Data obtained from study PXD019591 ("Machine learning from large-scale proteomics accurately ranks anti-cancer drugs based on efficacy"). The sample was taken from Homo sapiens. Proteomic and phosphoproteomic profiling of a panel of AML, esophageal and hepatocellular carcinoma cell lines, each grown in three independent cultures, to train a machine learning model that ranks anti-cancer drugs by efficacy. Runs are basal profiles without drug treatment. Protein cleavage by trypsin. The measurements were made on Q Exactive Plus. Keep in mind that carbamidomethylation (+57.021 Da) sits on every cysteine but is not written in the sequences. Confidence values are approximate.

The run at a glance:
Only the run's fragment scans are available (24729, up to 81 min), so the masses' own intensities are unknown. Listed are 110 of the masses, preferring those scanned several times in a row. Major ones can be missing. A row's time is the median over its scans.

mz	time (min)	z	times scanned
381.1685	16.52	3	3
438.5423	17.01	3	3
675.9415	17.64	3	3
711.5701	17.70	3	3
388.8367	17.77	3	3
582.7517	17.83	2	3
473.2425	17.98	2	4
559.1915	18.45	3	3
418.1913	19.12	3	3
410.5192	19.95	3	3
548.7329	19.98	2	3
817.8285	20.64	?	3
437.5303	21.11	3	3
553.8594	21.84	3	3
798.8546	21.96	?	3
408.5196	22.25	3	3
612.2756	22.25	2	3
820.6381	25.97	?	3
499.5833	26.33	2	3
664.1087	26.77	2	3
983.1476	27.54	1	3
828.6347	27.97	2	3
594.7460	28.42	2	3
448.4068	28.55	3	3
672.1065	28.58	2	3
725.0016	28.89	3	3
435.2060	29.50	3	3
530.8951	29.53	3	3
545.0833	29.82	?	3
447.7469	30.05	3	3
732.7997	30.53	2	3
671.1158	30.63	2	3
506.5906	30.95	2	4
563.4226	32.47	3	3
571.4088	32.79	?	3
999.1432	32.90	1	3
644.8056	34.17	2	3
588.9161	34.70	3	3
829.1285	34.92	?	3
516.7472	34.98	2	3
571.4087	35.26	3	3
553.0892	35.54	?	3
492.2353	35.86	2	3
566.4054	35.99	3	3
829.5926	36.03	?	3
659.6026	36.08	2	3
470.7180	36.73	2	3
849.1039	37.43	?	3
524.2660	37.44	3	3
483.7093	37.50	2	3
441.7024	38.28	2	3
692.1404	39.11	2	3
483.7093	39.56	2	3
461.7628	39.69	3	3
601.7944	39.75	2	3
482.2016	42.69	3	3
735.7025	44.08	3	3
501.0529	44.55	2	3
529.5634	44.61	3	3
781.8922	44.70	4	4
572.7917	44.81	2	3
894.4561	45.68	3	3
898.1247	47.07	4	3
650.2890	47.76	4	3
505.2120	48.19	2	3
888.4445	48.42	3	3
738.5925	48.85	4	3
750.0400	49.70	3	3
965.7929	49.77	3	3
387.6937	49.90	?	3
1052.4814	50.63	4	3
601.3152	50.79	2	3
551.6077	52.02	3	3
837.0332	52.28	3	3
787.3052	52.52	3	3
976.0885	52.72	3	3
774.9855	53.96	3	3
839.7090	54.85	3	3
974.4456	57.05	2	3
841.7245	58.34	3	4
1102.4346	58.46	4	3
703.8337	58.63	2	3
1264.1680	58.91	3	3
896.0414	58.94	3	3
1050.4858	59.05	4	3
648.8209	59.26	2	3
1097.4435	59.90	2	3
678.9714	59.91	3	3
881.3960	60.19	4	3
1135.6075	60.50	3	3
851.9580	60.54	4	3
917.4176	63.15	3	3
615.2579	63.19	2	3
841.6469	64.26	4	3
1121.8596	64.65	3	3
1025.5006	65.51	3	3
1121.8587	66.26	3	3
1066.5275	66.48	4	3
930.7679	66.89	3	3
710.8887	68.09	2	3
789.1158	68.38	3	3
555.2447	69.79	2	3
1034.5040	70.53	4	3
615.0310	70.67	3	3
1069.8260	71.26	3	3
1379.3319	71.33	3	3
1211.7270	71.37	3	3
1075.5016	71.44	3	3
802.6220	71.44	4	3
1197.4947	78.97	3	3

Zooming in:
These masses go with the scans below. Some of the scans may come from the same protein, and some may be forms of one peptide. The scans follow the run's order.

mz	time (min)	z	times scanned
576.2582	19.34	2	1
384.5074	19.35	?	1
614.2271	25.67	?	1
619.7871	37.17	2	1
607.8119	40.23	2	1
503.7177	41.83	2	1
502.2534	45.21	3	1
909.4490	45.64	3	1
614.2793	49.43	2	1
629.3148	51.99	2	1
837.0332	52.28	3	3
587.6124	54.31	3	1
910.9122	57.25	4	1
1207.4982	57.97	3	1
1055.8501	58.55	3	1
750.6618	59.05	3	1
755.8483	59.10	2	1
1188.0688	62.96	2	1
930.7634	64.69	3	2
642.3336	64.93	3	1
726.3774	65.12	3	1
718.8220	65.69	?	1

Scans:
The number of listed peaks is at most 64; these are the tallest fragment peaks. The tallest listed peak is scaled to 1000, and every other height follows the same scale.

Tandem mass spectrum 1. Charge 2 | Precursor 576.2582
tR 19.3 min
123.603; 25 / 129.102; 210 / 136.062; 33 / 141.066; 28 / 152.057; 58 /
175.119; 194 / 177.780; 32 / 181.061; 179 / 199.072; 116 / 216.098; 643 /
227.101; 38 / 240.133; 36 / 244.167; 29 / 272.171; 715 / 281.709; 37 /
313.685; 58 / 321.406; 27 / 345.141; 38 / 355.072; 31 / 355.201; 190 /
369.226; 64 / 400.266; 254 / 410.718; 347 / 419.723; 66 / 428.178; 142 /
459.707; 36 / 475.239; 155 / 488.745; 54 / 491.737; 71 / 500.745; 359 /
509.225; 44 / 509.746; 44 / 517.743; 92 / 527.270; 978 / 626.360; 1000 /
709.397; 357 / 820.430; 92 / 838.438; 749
Peptide: SQET[Phospho]PEKPR
Est. probability: 0.99
Assignments: 175.12 is y(1) | 272.17 is y(2) | 400.27 is y(3) | 626.36 is y(5) | 313.69 is y(5)^2+ | 216.10 is b(2) | 345.14 is b(3) | 709.40 is y(6)-98 | 355.20 is y(6)-98^2+ | 838.44 is y(7)-98 | 419.72 is y(7)-98^2+ | 459.71 is y(7)-18^2+ | 199.07 is b(2)-17 | 428.18 is b(4)-98 | 527.27 is p-98^2+ | 227.10 is internal PE

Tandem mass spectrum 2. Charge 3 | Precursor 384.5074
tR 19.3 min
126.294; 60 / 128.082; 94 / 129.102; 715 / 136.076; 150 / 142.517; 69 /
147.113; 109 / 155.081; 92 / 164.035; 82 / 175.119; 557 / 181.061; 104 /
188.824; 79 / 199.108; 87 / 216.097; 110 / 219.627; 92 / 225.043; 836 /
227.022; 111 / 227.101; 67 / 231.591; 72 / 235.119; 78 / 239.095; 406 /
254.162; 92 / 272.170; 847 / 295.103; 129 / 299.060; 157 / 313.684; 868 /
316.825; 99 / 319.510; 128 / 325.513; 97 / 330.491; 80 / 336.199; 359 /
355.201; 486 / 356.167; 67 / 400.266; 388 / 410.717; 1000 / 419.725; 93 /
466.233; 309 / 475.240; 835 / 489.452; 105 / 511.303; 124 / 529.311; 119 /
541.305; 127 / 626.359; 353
Same neutral mass as scan 1, at another charge and at about the same time. Recurring here: that scan's b(2), y(1), y(2), y(3), y(5) and y(5)^2+.
Peptide: SQET[Phospho]PEKPR
Est. probability: 0.99
Assignments: 175.12 is y(1) | 272.17 is y(2) | 400.27 is y(3) | 529.31 is y(4) | 626.36 is y(5) | 313.68 is y(5)^2+ | 216.10 is b(2) | 254.16 is y(2)-18 | 511.30 is y(4)-18 | 355.20 is y(6)-98^2+ | 419.73 is y(7)-98^2+

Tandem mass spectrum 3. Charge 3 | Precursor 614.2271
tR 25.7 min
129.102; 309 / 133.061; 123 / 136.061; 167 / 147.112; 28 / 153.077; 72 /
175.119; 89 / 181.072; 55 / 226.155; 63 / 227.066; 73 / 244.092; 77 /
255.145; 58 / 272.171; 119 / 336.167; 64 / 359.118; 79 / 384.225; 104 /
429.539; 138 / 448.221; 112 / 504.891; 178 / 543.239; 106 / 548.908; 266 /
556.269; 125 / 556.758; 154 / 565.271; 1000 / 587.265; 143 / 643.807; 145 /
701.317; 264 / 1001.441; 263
Peptide: DQDLAS[Phospho]CDRDRS[Phospho]SR
Est. probability: 0.35
Alternative assignments: DQDLAS[Phospho]CDRDRSS[Phospho]R - 0.30; DQDLASCDRDRS[Phospho]S[Phospho]R - 0.25
Localization is not certain.
Assignments, assuming the first: 175.12 is y(1) | 244.09 is b(2) | 359.12 is b(3) | 543.24 is b(5) | 227.07 is b(2)-17

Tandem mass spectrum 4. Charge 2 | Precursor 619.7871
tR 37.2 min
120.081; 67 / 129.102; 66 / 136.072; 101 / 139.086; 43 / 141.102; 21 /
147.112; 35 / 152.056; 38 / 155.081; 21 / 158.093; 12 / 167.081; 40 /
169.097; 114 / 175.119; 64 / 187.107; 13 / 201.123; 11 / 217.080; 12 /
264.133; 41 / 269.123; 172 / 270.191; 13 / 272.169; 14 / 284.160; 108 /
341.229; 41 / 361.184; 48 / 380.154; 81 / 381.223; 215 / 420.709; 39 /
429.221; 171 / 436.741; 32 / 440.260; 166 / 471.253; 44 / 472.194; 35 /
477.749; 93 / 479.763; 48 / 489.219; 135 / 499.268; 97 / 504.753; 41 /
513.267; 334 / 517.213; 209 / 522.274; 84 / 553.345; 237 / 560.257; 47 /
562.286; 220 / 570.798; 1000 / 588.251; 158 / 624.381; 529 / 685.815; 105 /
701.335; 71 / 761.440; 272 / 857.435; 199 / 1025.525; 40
Peptide: [Gln->pyro-Glu]-QAS[Phospho]QHALRPAP
Est. probability: 0.99
Assignments: 187.11 is y(2) | 284.16 is y(3) | 440.26 is y(4) | 553.35 is y(5) | 624.38 is y(6) | 761.44 is y(7) | 381.22 is y(7)^2+ | 169.10 is y(2)-18 | 436.74 is y(8)-17^2+ | 479.76 is y(9)-98^2+ | 380.15 is b(4)-98 | 517.21 is b(5)-98 | 588.25 is b(6)-98 | 701.34 is b(7)-98 | 857.44 is b(8)-98 | 429.22 is b(8)-98^2+ | 477.75 is b(9)-98^2+ | 1025.53 is b(10)-98 | 513.27 is b(10)-98^2+ | 155.08 is a(2) | 570.80 is p-98^2+ | 270.19 is internal LR | 341.23 is internal ALR

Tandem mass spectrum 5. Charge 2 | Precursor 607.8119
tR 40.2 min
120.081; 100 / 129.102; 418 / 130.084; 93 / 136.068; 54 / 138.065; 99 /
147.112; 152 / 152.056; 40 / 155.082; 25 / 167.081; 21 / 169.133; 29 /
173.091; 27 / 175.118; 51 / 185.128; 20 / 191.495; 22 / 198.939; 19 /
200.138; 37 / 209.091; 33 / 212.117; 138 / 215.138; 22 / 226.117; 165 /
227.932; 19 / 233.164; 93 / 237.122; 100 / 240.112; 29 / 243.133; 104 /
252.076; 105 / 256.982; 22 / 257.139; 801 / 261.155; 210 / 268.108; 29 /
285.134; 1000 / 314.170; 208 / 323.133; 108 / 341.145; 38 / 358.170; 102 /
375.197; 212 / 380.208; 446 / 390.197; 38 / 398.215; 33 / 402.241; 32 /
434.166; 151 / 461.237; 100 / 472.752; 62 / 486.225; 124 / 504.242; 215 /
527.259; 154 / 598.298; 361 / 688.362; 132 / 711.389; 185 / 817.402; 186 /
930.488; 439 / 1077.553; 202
Peptide: HFLEAIENNK
Est. probability: 0.99
Assignments: 147.11 is y(1) | 261.16 is y(2) | 375.20 is y(3) | 504.24 is y(4) | 688.36 is y(6) | 817.40 is y(7) | 930.49 is y(8) | 1077.55 is y(9) | 285.13 is b(2) | 398.22 is b(3) | 527.26 is b(4) | 598.30 is b(5) | 711.39 is b(6) | 129.10 is y(1)-18 | 130.08 is y(1)-17 | 358.17 is y(3)-17 | 486.23 is y(4)-18 | 380.21 is b(3)-18 | 257.14 is a(2) | 185.13 is internal AI | 215.14 is internal LE-28 | 243.13 is internal LE | 314.17 is internal LEA | 461.24 is internal FLEA | 120.08 is imm. F

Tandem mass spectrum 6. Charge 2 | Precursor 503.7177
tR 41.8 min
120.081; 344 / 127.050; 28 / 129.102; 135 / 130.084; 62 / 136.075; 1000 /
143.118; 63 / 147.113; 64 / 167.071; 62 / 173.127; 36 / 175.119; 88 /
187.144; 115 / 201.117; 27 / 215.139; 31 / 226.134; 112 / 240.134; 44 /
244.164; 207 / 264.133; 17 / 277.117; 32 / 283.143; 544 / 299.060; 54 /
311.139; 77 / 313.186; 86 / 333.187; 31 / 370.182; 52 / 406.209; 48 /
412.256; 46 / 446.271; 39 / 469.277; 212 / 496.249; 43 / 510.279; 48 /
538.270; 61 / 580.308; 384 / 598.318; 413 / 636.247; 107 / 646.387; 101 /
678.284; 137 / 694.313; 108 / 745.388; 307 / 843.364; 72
Peptide: YFEGVS[Phospho]PK
Est. probability: 0.99
Assignments: 147.11 is y(1) | 244.16 is y(2) | 843.36 is y(7) | 311.14 is b(2) | 129.10 is y(1)-18 | 130.08 is y(1)-17 | 313.19 is y(3)-98 | 412.26 is y(4)-98 | 469.28 is y(5)-98 | 598.32 is y(6)-98 | 678.28 is y(6)-18 | 745.39 is y(7)-98 | 283.14 is a(2) | 277.12 is internal FE | 120.08 is imm. F | 136.08 is imm. Y

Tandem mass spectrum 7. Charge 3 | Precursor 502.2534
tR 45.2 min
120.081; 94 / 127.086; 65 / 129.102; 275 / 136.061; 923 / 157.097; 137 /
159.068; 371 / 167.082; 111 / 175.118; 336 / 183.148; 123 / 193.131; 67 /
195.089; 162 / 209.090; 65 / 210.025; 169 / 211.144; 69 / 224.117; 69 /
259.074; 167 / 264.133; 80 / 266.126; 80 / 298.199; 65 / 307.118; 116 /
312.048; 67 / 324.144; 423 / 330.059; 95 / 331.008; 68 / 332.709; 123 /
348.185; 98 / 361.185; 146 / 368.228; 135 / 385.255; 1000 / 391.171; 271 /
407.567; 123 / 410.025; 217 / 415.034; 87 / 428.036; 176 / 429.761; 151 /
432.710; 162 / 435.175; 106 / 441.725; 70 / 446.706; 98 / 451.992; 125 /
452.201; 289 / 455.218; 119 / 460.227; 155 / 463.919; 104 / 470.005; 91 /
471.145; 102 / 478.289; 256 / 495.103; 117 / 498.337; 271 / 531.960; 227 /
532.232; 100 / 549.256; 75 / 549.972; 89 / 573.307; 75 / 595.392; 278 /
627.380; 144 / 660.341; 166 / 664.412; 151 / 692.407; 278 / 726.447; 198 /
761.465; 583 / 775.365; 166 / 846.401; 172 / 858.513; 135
Peptide: WHQPPPS[Phospho]PLPLR
Est. probability: 0.99
Assignments: 175.12 is y(1) | 385.26 is y(3) | 193.13 is y(3)^2+ | 498.34 is y(4) | 595.39 is y(5) | 298.20 is y(5)^2+ | 324.14 is b(2) | 452.20 is b(3) | 549.26 is b(4) | 368.23 is y(3)-17 | 664.41 is y(6)-98 | 332.71 is y(6)-98^2+ | 761.47 is y(7)-98 | 858.51 is y(8)-98 | 429.76 is y(8)-98^2+ | 478.29 is y(9)-98^2+ | 435.18 is b(3)-17 | 532.23 is b(4)-17 | 266.13 is b(4)-18^2+ | 455.22 is b(8)-98^2+ | 183.15 is internal PL-28 | 211.14 is internal PL | 460.23 is internal HQPP

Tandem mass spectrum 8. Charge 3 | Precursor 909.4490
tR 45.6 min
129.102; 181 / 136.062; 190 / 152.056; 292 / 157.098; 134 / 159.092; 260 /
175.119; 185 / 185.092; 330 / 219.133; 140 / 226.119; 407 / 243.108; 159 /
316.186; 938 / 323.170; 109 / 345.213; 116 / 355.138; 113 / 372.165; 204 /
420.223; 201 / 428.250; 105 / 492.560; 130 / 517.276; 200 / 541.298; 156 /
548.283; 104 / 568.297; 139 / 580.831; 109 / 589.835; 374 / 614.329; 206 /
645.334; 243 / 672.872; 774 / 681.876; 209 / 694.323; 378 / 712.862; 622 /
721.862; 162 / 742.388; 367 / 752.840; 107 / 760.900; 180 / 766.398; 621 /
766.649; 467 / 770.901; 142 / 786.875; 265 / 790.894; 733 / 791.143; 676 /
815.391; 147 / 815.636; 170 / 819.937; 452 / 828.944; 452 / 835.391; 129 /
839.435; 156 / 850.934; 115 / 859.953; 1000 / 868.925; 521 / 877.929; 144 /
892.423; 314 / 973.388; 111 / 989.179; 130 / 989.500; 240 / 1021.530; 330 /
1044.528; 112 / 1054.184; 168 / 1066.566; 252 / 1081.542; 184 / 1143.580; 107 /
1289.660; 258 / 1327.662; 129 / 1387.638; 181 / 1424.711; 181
Peptide: VISHDRDS[Phospho]PPPPPPPPPPPQPQPSL
Est. probability: 0.80
Alternative assignments: VIS[Phospho]HDRDSPPPPPPPPPPPQPQPSL - 0.10
Localization is not certain.
Assignments, assuming the first: 219.13 is y(2) | 316.19 is y(3) | 541.30 is y(5) | 766.40 is y(7) | 835.39 is b(15)^2+ | 892.42 is b(8)-98 | 973.39 is b(8)-17 | 1044.53 is b(20)-98^2+

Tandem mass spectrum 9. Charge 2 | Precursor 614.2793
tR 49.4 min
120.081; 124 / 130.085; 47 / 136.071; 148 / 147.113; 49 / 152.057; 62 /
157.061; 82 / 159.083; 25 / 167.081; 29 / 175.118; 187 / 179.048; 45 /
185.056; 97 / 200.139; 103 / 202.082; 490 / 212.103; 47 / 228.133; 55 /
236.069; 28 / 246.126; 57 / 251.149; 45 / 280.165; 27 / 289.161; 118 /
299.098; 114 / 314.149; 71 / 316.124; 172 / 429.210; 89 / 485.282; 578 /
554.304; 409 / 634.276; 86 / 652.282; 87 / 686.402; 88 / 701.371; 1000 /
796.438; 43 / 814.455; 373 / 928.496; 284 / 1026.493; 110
Peptide: NSNLFS[Phospho]PVNR
Est. probability: 0.99
Assignments: 175.12 is y(1) | 289.16 is y(2) | 485.28 is y(4) | 652.28 is y(5) | 202.08 is b(2) | 316.12 is b(3) | 429.21 is b(4) | 554.30 is y(5)-98 | 634.28 is y(5)-18 | 701.37 is y(6)-98 | 814.46 is y(7)-98 | 928.50 is y(8)-98 | 185.06 is b(2)-17 | 299.10 is b(3)-17 | 200.14 is internal NL-28 | 228.13 is internal NL | 120.08 is imm. F

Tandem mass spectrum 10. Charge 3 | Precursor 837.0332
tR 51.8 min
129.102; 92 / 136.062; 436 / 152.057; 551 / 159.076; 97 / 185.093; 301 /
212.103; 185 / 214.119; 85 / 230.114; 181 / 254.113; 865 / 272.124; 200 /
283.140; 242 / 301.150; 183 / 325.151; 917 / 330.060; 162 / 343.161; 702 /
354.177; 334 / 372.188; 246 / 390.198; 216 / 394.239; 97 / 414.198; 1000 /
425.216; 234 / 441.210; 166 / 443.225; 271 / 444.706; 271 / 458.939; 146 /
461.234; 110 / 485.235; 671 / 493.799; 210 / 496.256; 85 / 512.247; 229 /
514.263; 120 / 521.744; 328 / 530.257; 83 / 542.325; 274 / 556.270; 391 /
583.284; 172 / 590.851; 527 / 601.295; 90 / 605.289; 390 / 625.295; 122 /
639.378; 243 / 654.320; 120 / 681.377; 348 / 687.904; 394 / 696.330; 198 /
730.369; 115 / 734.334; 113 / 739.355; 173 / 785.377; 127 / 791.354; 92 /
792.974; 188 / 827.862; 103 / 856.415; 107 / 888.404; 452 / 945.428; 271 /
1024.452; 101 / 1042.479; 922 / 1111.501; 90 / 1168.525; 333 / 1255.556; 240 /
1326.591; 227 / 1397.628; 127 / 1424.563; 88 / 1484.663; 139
Peptide: [Acetyl]-AASAAAASAAAASAASGS[Phospho]PGPGEGSAGGEK
Est. probability: 0.95
Assignments: 390.20 is y(4) | 461.23 is y(5) | 605.29 is y(7) | 734.33 is y(8) | 791.35 is y(9) | 888.40 is y(10) | 444.71 is y(10)^2+ | 945.43 is y(11) | 1042.48 is y(12) | 521.74 is y(12)^2+ | 1424.56 is y(16) | 185.09 is b(2) | 272.12 is b(3) | 343.16 is b(4) | 414.20 is b(5) | 485.24 is b(6) | 556.27 is b(7) | 785.38 is b(10) | 856.42 is b(11) | 129.10 is y(1)-18 | 372.19 is y(4)-18 | 443.23 is y(5)-18 | 530.26 is y(6)-18 | 1111.50 is y(13)-98 | 1168.53 is y(14)-98 | 1255.56 is y(15)-98 | 1326.59 is y(16)-98 | 1397.63 is y(17)-98 | 1484.66 is y(18)-98 | 254.11 is b(3)-18 | 325.15 is b(4)-18 | 625.30 is b(8)-18 | 696.33 is b(9)-18 | 159.08 is internal AS | 212.10 is internal GPG | 214.12 is internal AAA | 230.11 is internal ASA | 301.15 is internal ASAA

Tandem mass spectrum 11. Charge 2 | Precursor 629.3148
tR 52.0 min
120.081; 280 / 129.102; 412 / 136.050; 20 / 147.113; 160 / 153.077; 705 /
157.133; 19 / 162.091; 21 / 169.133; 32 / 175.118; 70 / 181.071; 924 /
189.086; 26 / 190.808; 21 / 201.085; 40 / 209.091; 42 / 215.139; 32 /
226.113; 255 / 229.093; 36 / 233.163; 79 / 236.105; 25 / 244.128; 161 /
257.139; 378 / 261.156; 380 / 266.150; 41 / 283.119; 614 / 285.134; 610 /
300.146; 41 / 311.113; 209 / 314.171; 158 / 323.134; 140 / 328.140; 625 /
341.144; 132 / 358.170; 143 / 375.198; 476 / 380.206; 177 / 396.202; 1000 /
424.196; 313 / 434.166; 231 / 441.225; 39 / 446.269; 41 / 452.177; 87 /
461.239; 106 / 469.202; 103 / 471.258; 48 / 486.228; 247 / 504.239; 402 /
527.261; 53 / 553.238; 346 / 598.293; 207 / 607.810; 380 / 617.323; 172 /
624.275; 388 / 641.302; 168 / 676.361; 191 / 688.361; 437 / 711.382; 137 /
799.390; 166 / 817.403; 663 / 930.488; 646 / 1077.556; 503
Compared with scan 5, the neutral mass is about 43.01 Da heavier. Recurring here: scan 5's y(1), y(2), y(3), y(4), y(6), y(7), y(8) and y(9). Moved by the same mass: that scan's b(2) to 328.14, b(3) to 441.23, b(5) to 641.30.
Peptide: [Carbamyl]-HFLEAIENNK
Est. probability: 0.90
Assignments: 147.11 is y(1) | 261.16 is y(2) | 375.20 is y(3) | 504.24 is y(4) | 617.32 is y(5) | 688.36 is y(6) | 817.40 is y(7) | 930.49 is y(8) | 1077.56 is y(9) | 181.07 is b(1) | 328.14 is b(2) | 441.23 is b(3) | 641.30 is b(5) | 129.10 is y(1)-18 | 244.13 is y(2)-17 | 358.17 is y(3)-17 | 486.23 is y(4)-18 | 799.39 is y(7)-18 | 153.08 is a(1) | 300.15 is a(2) | 201.09 is internal EA | 229.09 is internal NN | 314.17 is internal LEA | 461.24 is internal FLEA | 120.08 is imm. F

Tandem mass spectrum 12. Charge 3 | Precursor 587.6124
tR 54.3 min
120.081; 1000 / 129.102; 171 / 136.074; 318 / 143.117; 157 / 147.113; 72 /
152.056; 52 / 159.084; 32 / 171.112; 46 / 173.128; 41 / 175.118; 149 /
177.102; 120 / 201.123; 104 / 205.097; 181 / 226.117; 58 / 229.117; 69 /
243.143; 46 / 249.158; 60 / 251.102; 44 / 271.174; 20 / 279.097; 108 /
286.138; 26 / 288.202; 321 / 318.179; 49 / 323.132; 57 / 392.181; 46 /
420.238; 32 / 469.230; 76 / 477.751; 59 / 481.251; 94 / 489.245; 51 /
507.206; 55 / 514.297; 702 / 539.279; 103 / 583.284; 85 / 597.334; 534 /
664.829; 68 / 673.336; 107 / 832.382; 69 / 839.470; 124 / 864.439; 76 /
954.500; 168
Peptide: FGIYDIDNKT[Phospho]PELR
Est. probability: 0.99
Assignments: 175.12 is y(1) | 288.20 is y(2) | 514.30 is y(4) | 469.23 is y(7)^2+ | 583.28 is y(9)^2+ | 205.10 is b(2) | 318.18 is b(3) | 481.25 is b(4) | 271.17 is y(2)-17 | 597.33 is y(5)-98 | 839.47 is y(7)-98 | 420.24 is y(7)-98^2+ | 954.50 is y(8)-98 | 477.75 is y(8)-98^2+ | 673.34 is y(11)-98^2+ | 177.10 is a(2) | 143.12 is internal GI-28 | 171.11 is internal GI | 201.12 is internal DI-28 | 229.12 is internal DI | 243.14 is internal NK | 251.10 is internal YD-28 | 279.10 is internal YD | 392.18 is internal IYD | 507.21 is internal YDID | 120.08 is imm. F | 136.07 is imm. Y

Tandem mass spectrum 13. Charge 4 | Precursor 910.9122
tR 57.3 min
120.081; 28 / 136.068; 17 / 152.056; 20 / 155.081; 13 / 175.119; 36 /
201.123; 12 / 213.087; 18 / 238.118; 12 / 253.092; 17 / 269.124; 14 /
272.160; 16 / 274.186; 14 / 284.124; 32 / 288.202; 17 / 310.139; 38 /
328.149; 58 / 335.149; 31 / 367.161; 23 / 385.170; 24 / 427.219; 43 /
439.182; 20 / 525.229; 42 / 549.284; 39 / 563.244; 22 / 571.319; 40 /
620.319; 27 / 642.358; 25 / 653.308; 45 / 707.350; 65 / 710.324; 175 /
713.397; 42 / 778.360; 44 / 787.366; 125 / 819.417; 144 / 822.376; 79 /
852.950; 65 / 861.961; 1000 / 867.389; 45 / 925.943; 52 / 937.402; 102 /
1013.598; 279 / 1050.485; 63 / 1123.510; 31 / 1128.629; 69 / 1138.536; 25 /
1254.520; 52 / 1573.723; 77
Peptide: LASPS[Phospho]GSTSSGLEVVAPEGTSAPGGGPGTLDDSATICR via the M+2 peak
Est. probability: 0.20
Alternative assignments: LASPSGS[Phospho]TSSGLEVVAPEGTSAPGGGPGTLDDSATICR via the M+2 peak - 0.20; LASPSGSTS[Phospho]SGLEVVAPEGTSAPGGGPGTLDDSATICR via the M+2 peak - 0.20; LASPSGSTSS[Phospho]GLEVVAPEGTSAPGGGPGTLDDSATICR via the M+2 peak - 0.15
Localization is not certain.
Assignments, assuming the first: 175.12 is y(1) | 335.15 is y(2) | 549.28 is y(4) | 620.32 is y(5) | 707.35 is y(6) | 822.38 is y(7) | 937.40 is y(8) | 1050.49 is y(9) | 653.31 is y(12)^2+ | 710.32 is y(14)^2+ | 1573.72 is y(16) | 787.37 is y(16)^2+ | 272.16 is b(3) | 1254.52 is b(13) | 778.36 is y(16)-18^2+ | 269.12 is internal PGGG | 284.12 is internal PEG | 385.17 is internal PEGT

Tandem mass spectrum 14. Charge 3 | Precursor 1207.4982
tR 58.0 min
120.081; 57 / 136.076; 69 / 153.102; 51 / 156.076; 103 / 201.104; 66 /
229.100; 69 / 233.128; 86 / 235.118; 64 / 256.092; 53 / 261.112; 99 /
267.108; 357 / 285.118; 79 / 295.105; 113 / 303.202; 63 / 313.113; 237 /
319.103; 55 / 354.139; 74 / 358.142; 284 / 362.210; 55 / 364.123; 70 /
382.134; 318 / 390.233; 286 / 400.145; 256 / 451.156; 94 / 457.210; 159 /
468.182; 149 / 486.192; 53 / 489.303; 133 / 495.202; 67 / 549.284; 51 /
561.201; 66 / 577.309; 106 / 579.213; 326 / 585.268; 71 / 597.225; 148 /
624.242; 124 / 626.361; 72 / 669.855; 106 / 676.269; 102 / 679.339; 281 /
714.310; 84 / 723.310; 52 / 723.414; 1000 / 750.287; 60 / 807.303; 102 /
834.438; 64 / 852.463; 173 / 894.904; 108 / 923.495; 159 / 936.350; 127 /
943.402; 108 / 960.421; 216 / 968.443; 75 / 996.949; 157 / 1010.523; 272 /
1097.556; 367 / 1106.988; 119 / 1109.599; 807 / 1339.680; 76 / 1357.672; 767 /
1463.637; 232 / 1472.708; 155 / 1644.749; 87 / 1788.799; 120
Peptide: [Gln->pyro-Glu]-QGSGSS[Phospho]QPMEVQEGYGFGSGDDPYSSAEPHVSGVK
Est. probability: 0.70
Alternative assignments: [Gln->pyro-Glu]-QGSGS[Phospho]SQPMEVQEGYGFGSGDDPYSSAEPHVSGVK - 0.25
Localization is not certain.
Assignments, assuming the first: 303.20 is y(3) | 390.23 is y(4) | 489.30 is y(5) | 626.36 is y(6) | 723.41 is y(7) | 362.21 is y(7)^2+ | 852.46 is y(8) | 923.50 is y(9) | 1010.52 is y(10) | 1097.56 is y(11) | 549.28 is y(11)^2+ | 1357.67 is y(13) | 679.34 is y(13)^2+ | 1472.71 is y(14) | 1644.75 is y(16) | 1788.80 is y(18) | 894.90 is y(18)^2+ | 968.44 is y(19)^2+ | 996.95 is y(20)^2+ | 1106.99 is y(22)^2+ | 1463.64 is y(28)^2+ | 256.09 is b(3) | 313.11 is b(4) | 400.15 is b(5) | 834.44 is y(8)-18 | 295.11 is b(4)-18 | 382.13 is b(5)-18 | 597.23 is b(7)-98 | 285.12 is a(4) | 201.10 is internal PM-28 | 229.10 is internal PM | 235.12 is internal PH | 358.14 is internal PME | 457.21 is internal PMEV | 577.31 is internal PHVSGV | 585.27 is internal PMEVQ | 714.31 is internal PMEVQE | 120.08 is imm. F | 136.08 is imm. Y

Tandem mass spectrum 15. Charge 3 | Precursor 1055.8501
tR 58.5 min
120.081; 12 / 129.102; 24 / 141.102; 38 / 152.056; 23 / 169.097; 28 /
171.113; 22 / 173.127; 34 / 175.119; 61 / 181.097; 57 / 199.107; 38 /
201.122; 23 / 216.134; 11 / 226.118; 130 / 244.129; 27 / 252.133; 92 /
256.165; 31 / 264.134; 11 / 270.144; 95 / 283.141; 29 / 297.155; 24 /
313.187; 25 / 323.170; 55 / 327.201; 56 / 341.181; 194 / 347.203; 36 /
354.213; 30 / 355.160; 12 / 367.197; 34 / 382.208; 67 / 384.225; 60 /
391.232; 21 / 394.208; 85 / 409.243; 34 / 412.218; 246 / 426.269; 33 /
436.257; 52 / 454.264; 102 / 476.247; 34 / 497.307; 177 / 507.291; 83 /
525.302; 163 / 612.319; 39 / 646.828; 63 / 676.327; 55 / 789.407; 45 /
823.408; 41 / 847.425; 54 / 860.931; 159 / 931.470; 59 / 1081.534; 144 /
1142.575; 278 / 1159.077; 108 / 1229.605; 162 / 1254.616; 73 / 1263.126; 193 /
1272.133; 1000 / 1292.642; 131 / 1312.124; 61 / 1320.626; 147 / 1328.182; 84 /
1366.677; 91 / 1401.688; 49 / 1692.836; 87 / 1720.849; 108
Peptide: APTAALPQGVVMAAS[Phospho]PGSLHSPQQLAEEATR
Est. probability: 0.99
Assignments: 175.12 is y(1) | 347.20 is y(3) | 476.25 is y(4) | 676.33 is y(6) | 789.41 is y(7) | 1142.58 is y(10) | 1229.61 is y(11) | 1366.68 is y(12) | 1720.85 is y(16) | 860.93 is y(16)^2+ | 169.10 is b(2) | 270.14 is b(3) | 341.18 is b(4) | 412.22 is b(5) | 525.30 is b(6) | 1081.53 is y(21)-98^2+ | 1312.12 is y(25)-18^2+ | 252.13 is b(3)-18 | 323.17 is b(4)-18 | 394.21 is b(5)-18 | 507.29 is b(6)-18 | 1272.13 is b(26)-18^2+ | 141.10 is a(2) | 313.19 is a(4) | 384.23 is a(5) | 497.31 is a(6) | 171.11 is internal PT-28 | 173.13 is internal SL-28 | 181.10 is internal PT-18 | 199.11 is internal PT | 201.12 is internal SL | 226.12 is internal PQ | 244.13 is internal TAA | 256.17 is internal AAL | 283.14 is internal PQG | 382.21 is internal PQGV | 454.26 is internal PTAAL | 612.32 is internal PQGVVM

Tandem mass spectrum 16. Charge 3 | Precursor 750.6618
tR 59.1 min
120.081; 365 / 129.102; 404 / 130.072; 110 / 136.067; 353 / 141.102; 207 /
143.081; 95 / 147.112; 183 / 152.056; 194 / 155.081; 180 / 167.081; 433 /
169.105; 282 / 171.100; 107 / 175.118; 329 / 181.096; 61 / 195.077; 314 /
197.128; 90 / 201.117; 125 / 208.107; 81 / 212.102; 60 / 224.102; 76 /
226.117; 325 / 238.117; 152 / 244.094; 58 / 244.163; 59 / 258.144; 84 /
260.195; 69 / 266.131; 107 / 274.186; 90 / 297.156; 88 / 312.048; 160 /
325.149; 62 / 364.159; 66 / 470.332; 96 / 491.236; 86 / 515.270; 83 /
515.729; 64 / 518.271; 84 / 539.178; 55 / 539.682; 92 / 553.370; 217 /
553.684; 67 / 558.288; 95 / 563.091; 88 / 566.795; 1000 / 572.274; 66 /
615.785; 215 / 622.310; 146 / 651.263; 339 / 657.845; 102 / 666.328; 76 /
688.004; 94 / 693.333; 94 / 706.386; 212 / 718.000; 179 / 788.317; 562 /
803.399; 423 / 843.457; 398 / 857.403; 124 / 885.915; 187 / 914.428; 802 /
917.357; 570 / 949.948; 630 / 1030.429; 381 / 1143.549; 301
Peptide: SS[Phospho]PAGGGAEALELLEHCGVCR
Est. probability: 0.65
Alternative assignments: S[Phospho]SPAGGGAEALELLEHCGVCR - 0.35
Localization is not certain.
Assignments, assuming the first: 175.12 is y(1) | 491.24 is y(4) | 651.26 is y(5) | 788.32 is y(6) | 917.36 is y(7) | 515.73 is y(8)^2+ | 1143.55 is y(9) | 572.27 is y(9)^2+ | 693.33 is y(11)^2+ | 857.40 is y(15)^2+ | 885.92 is y(16)^2+ | 914.43 is y(17)^2+ | 949.95 is y(18)^2+ | 325.15 is b(4)-98 | 718.00 is p-98^3+ | 226.12 is internal PAG

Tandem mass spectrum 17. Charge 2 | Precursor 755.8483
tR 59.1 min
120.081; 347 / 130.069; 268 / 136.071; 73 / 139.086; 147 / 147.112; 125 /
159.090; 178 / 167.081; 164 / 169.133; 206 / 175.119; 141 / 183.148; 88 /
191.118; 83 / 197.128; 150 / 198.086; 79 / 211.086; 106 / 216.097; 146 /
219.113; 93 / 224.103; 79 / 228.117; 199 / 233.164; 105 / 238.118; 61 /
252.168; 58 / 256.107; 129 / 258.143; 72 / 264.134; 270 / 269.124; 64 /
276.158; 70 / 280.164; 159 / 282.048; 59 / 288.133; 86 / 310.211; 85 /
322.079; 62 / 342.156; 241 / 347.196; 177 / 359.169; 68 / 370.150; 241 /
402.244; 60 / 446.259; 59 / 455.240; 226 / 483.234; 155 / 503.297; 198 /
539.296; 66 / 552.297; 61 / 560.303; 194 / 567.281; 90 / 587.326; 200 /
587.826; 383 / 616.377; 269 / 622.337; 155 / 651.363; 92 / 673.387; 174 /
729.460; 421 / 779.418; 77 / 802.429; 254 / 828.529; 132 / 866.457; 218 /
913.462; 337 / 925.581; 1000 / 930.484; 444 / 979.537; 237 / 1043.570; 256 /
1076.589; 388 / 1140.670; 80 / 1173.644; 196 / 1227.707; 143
Peptide: GGS[Phospho]WIQEINVAEK
Est. probability: 0.99
Assignments: 147.11 is y(1) | 276.16 is y(2) | 347.20 is y(3) | 446.26 is y(4) | 560.30 is y(5) | 673.39 is y(6) | 802.43 is y(7) | 930.48 is y(8) | 1043.57 is y(9) | 282.05 is b(3) | 258.14 is y(2)-18 | 913.46 is y(8)-17 | 370.15 is b(4)-98 | 483.23 is b(5)-98 | 159.09 is imm. W

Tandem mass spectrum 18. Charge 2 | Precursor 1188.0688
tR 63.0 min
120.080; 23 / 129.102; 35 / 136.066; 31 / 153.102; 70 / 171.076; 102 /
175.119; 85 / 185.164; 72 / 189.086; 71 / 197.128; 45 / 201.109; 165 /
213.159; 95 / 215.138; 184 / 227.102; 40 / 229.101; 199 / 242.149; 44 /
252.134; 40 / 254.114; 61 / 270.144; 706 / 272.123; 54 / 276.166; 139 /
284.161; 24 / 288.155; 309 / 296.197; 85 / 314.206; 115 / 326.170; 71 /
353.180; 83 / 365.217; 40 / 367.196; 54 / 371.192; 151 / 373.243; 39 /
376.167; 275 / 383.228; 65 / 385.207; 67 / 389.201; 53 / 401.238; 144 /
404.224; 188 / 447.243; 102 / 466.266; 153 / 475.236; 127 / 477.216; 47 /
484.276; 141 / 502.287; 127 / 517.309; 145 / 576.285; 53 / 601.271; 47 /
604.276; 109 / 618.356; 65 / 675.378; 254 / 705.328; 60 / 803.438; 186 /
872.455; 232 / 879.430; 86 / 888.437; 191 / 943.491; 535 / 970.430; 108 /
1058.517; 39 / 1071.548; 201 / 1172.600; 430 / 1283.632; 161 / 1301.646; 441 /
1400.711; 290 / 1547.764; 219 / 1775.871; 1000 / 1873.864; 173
Peptide: STVLTPMFVETQAS[Phospho]QGTLQTR
Est. probability: 0.99
Assignments: 175.12 is y(1) | 276.17 is y(2) | 404.22 is y(3) | 517.31 is y(4) | 618.36 is y(5) | 675.38 is y(6) | 803.44 is y(7) | 970.43 is y(8) | 1873.86 is y(16) | 189.09 is b(2) | 288.16 is b(3) | 401.24 is b(4) | 502.29 is b(5) | 872.46 is y(8)-98 | 943.49 is y(9)-98 | 1071.55 is y(10)-98 | 1172.60 is y(11)-98 | 1301.65 is y(12)-98 | 1400.71 is y(13)-98 | 1775.87 is y(16)-98 | 888.44 is y(16)-98^2+ | 171.08 is b(2)-18 | 270.14 is b(3)-18 | 383.23 is b(4)-18 | 484.28 is b(5)-18 | 373.24 is a(4) | 185.16 is internal VL-28 | 197.13 is internal LT-18 | 213.16 is internal VL | 215.14 is internal LT | 229.10 is internal PM | 242.15 is internal LQ | 296.20 is internal TVL-18 | 314.21 is internal TVL | 376.17 is internal PMF | 475.24 is internal PMFV | 477.22 is internal TPMF | 604.28 is internal PMFVE | 705.33 is internal PMFVET | 120.08 is imm. F

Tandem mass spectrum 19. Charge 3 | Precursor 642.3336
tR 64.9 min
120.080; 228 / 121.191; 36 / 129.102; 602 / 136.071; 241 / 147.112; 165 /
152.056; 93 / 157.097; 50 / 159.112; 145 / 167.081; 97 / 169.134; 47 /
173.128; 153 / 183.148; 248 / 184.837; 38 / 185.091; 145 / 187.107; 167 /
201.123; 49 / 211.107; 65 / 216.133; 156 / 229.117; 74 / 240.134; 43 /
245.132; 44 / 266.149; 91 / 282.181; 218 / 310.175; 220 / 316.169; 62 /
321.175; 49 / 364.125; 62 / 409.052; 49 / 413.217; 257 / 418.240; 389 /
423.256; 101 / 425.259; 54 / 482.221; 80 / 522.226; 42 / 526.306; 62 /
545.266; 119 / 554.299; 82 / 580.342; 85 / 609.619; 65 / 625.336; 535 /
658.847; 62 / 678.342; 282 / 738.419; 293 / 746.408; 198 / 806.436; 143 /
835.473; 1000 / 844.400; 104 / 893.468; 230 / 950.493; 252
Peptide: VSKPVS[Phospho]PSLDPLAMLYK
Est. probability: 0.95
Assignments: 147.11 is y(1) | 310.18 is y(2) | 423.26 is y(3) | 554.30 is y(4) | 625.34 is y(5) | 738.42 is y(6) | 835.47 is y(7) | 418.24 is y(7)^2+ | 950.49 is y(8) | 187.11 is b(2) | 129.10 is y(1)-18 | 658.85 is y(12)-98^2+ | 580.34 is b(6)-98 | 844.40 is b(8)-18 | 159.11 is a(2) | 157.10 is internal PS-28 | 167.08 is internal PS-18 | 173.13 is internal SL-28 | 185.09 is internal PS | 201.12 is internal SL | 216.13 is internal SK | 229.12 is internal LD | 245.13 is internal ML | 282.18 is internal PLA | 316.17 is internal LAM | 364.13 is internal PVS[Phospho] | 413.22 is internal PLAM | 526.31 is internal PLAML

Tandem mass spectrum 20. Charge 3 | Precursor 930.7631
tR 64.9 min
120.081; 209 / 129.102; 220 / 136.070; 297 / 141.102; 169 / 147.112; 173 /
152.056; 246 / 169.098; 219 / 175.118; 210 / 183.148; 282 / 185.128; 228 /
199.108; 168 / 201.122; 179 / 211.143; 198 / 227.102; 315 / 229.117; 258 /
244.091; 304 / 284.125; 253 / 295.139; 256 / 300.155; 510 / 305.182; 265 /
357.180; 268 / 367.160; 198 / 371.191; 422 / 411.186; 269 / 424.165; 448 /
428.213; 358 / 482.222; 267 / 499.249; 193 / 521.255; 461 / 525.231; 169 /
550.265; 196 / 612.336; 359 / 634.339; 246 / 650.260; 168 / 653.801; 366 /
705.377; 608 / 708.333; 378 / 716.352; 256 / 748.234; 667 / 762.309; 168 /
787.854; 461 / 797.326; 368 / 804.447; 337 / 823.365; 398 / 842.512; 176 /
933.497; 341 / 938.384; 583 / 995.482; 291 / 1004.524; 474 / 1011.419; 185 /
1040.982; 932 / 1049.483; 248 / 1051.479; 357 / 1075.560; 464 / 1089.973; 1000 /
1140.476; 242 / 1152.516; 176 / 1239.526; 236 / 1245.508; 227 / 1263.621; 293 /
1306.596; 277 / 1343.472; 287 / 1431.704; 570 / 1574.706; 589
Peptide: ALQDLAPPCS[Phospho]PEPAGMAAEVALSESAK
Est. probability: 0.95
Assignments: 147.11 is y(1) | 305.18 is y(3) | 521.26 is y(5) | 634.34 is y(6) | 705.38 is y(7) | 804.45 is y(8) | 1004.52 is y(10) | 1075.56 is y(11) | 1263.62 is y(13) | 1431.70 is y(15) | 1089.97 is y(21)^2+ | 185.13 is b(2) | 428.21 is b(4) | 612.34 is b(6) | 129.10 is y(1)-18 | 201.12 is y(2)-17 | 1040.98 is y(21)-98^2+ | 411.19 is b(4)-17 | 300.16 is internal DLA | 371.19 is internal AAEV | 748.23 is internal PPCS[Phospho]PE

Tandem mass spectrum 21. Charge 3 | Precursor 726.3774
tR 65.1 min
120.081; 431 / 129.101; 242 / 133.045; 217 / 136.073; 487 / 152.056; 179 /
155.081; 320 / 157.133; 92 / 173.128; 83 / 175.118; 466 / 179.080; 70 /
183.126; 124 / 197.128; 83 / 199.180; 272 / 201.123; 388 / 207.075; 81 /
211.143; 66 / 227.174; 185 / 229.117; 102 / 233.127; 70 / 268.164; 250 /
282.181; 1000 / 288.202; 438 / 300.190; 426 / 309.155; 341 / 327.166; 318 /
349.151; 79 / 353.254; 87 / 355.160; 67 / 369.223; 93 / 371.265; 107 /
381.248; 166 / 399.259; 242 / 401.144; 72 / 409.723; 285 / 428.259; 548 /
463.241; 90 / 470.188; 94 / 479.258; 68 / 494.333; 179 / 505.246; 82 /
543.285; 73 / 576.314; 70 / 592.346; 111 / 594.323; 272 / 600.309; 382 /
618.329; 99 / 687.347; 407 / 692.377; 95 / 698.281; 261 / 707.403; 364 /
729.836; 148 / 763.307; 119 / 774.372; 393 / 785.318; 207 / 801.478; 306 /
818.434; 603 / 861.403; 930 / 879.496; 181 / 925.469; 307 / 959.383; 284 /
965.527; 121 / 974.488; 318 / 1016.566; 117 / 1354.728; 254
Peptide: ISVVPTQPGLLLSSSGDGT[Phospho]LR
Est. probability: 0.99
Assignments: 175.12 is y(1) | 288.20 is y(2) | 698.28 is y(6) | 785.32 is y(7) | 959.38 is y(9) | 201.12 is b(2) | 300.19 is b(3) | 399.26 is b(4) | 879.50 is b(9) | 428.26 is y(4)-98 | 543.29 is y(5)-98 | 600.31 is y(6)-98 | 687.35 is y(7)-98 | 774.37 is y(8)-98 | 861.40 is y(9)-98 | 974.49 is y(10)-98 | 1354.73 is y(14)-98 | 282.18 is b(3)-18 | 381.25 is b(4)-18 | 707.40 is b(7)-18 | 173.13 is a(2) | 371.27 is a(4) | 155.08 is internal PG | 197.13 is internal VP | 199.18 is internal LL-28 | 227.17 is internal LL | 268.16 is internal PGL | 309.16 is internal PTQ-18 | 327.17 is internal PTQ | 494.33 is internal PGLLL | 594.32 is internal PTQPGL

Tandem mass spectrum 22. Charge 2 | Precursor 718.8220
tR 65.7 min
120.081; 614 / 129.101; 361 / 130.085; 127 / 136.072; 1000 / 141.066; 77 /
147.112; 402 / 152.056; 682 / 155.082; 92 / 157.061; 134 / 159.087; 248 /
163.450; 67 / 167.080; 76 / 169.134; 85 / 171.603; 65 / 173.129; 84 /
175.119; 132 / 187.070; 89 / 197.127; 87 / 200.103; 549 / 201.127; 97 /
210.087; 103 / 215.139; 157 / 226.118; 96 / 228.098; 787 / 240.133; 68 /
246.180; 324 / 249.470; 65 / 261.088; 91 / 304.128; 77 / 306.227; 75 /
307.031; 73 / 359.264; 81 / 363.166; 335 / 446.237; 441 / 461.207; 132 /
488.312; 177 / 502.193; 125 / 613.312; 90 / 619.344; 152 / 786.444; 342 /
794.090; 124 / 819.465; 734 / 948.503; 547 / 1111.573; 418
Peptide: SS[Phospho]AYESLMEIVK
Est. probability: 0.55
Alternative assignments: S[Phospho]SAYESLMEIVK - 0.45
Localization is not certain.
Assignments, assuming the first: 147.11 is y(1) | 246.18 is y(2) | 359.26 is y(3) | 488.31 is y(4) | 619.34 is y(5) | 819.47 is y(7) | 948.50 is y(8) | 1111.57 is y(9) | 129.10 is y(1)-18 | 130.09 is y(1)-17 | 157.06 is b(2)-98 | 228.10 is b(3)-98 | 461.21 is internal ESLM

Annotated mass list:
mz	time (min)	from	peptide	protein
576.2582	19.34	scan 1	SQET[Phospho]PEKPR	MSL1
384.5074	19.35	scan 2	SQET[Phospho]PEKPR	MSL1
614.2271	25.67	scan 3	DQDLAS[Phospho]CDRDRS[Phospho]SR (site uncertain)	LUC7L2
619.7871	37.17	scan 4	[Gln->pyro-Glu]-QAS[Phospho]QHALRPAP	UNC13D
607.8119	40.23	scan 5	HFLEAIENNK	ZC3H15
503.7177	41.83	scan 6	YFEGVS[Phospho]PK	PRKDC
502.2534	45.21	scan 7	WHQPPPS[Phospho]PLPLR	MSL1
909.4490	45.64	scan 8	VISHDRDS[Phospho]PPPPPPPPPPPQPQPSL (site uncertain)	VIRMA
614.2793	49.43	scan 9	NSNLFS[Phospho]PVNR	NUP98
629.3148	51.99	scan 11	[Carbamyl]-HFLEAIENNK	ZC3H15
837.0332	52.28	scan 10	[Acetyl]-AASAAAASAAAASAASGS[Phospho]PGPGEGSAGGEK	TRIM28
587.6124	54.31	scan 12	FGIYDIDNKT[Phospho]PELR	CPNE1
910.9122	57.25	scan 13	LASPS[Phospho]GSTSSGLEVVAPEGTSAPGGGPGTLDDSATICR via the M+2 peak (only a guess)	TRIM28, if the peptide is right
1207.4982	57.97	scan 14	[Gln->pyro-Glu]-QGSGSS[Phospho]QPMEVQEGYGFGSGDDPYSSAEPHVSGVK (site uncertain)	TRIM28
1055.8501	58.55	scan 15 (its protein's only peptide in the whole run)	APTAALPQGVVMAAS[Phospho]PGSLHSPQQLAEEATR	CREM (or a close relative) (rests on one peptide)
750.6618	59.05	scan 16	SS[Phospho]PAGGGAEALELLEHCGVCR (site uncertain)	TRIM28
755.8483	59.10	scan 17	GGS[Phospho]WIQEINVAEK	PRKDC
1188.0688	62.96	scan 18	STVLTPMFVETQAS[Phospho]QGTLQTR	PRKDC
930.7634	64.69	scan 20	ALQDLAPPCS[Phospho]PEPAGMAAEVALSESAK	TSHZ1
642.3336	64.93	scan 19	VSKPVS[Phospho]PSLDPLAMLYK	TSHZ1
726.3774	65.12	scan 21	ISVVPTQPGLLLSSSGDGT[Phospho]LR	WDR4
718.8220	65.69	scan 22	SS[Phospho]AYESLMEIVK (site uncertain)	KPNB1

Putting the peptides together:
- Scans 1, 2 and 7: 2 peptides of Male-specific lethal 1 homolog (MSL1, Q68DK7). These scans cover residues 383-391 and 436-447 of its 614 residues.
- Scans 6, 17 and 18: 3 peptides of DNA-dependent protein kinase catalytic subunit (PRKDC, P78527). These scans cover residues 682-689, 2599-2619 and 4024-4036 of its 4128 residues.
- Scans 10, 14 and 16: 3 peptides of Transcription intermediary factor 1-beta (TRIM28, Q13263). These scans cover residues 2-31, 49-69 and 435-469 of its 835 residues. Scan 13 may belong here too.
- Scans 19 and 20: 2 peptides of Teashirt homolog 1 (TSHZ1, Q6ZSZ6). These scans cover residues 355-381 and 760-776 of its 1077 residues.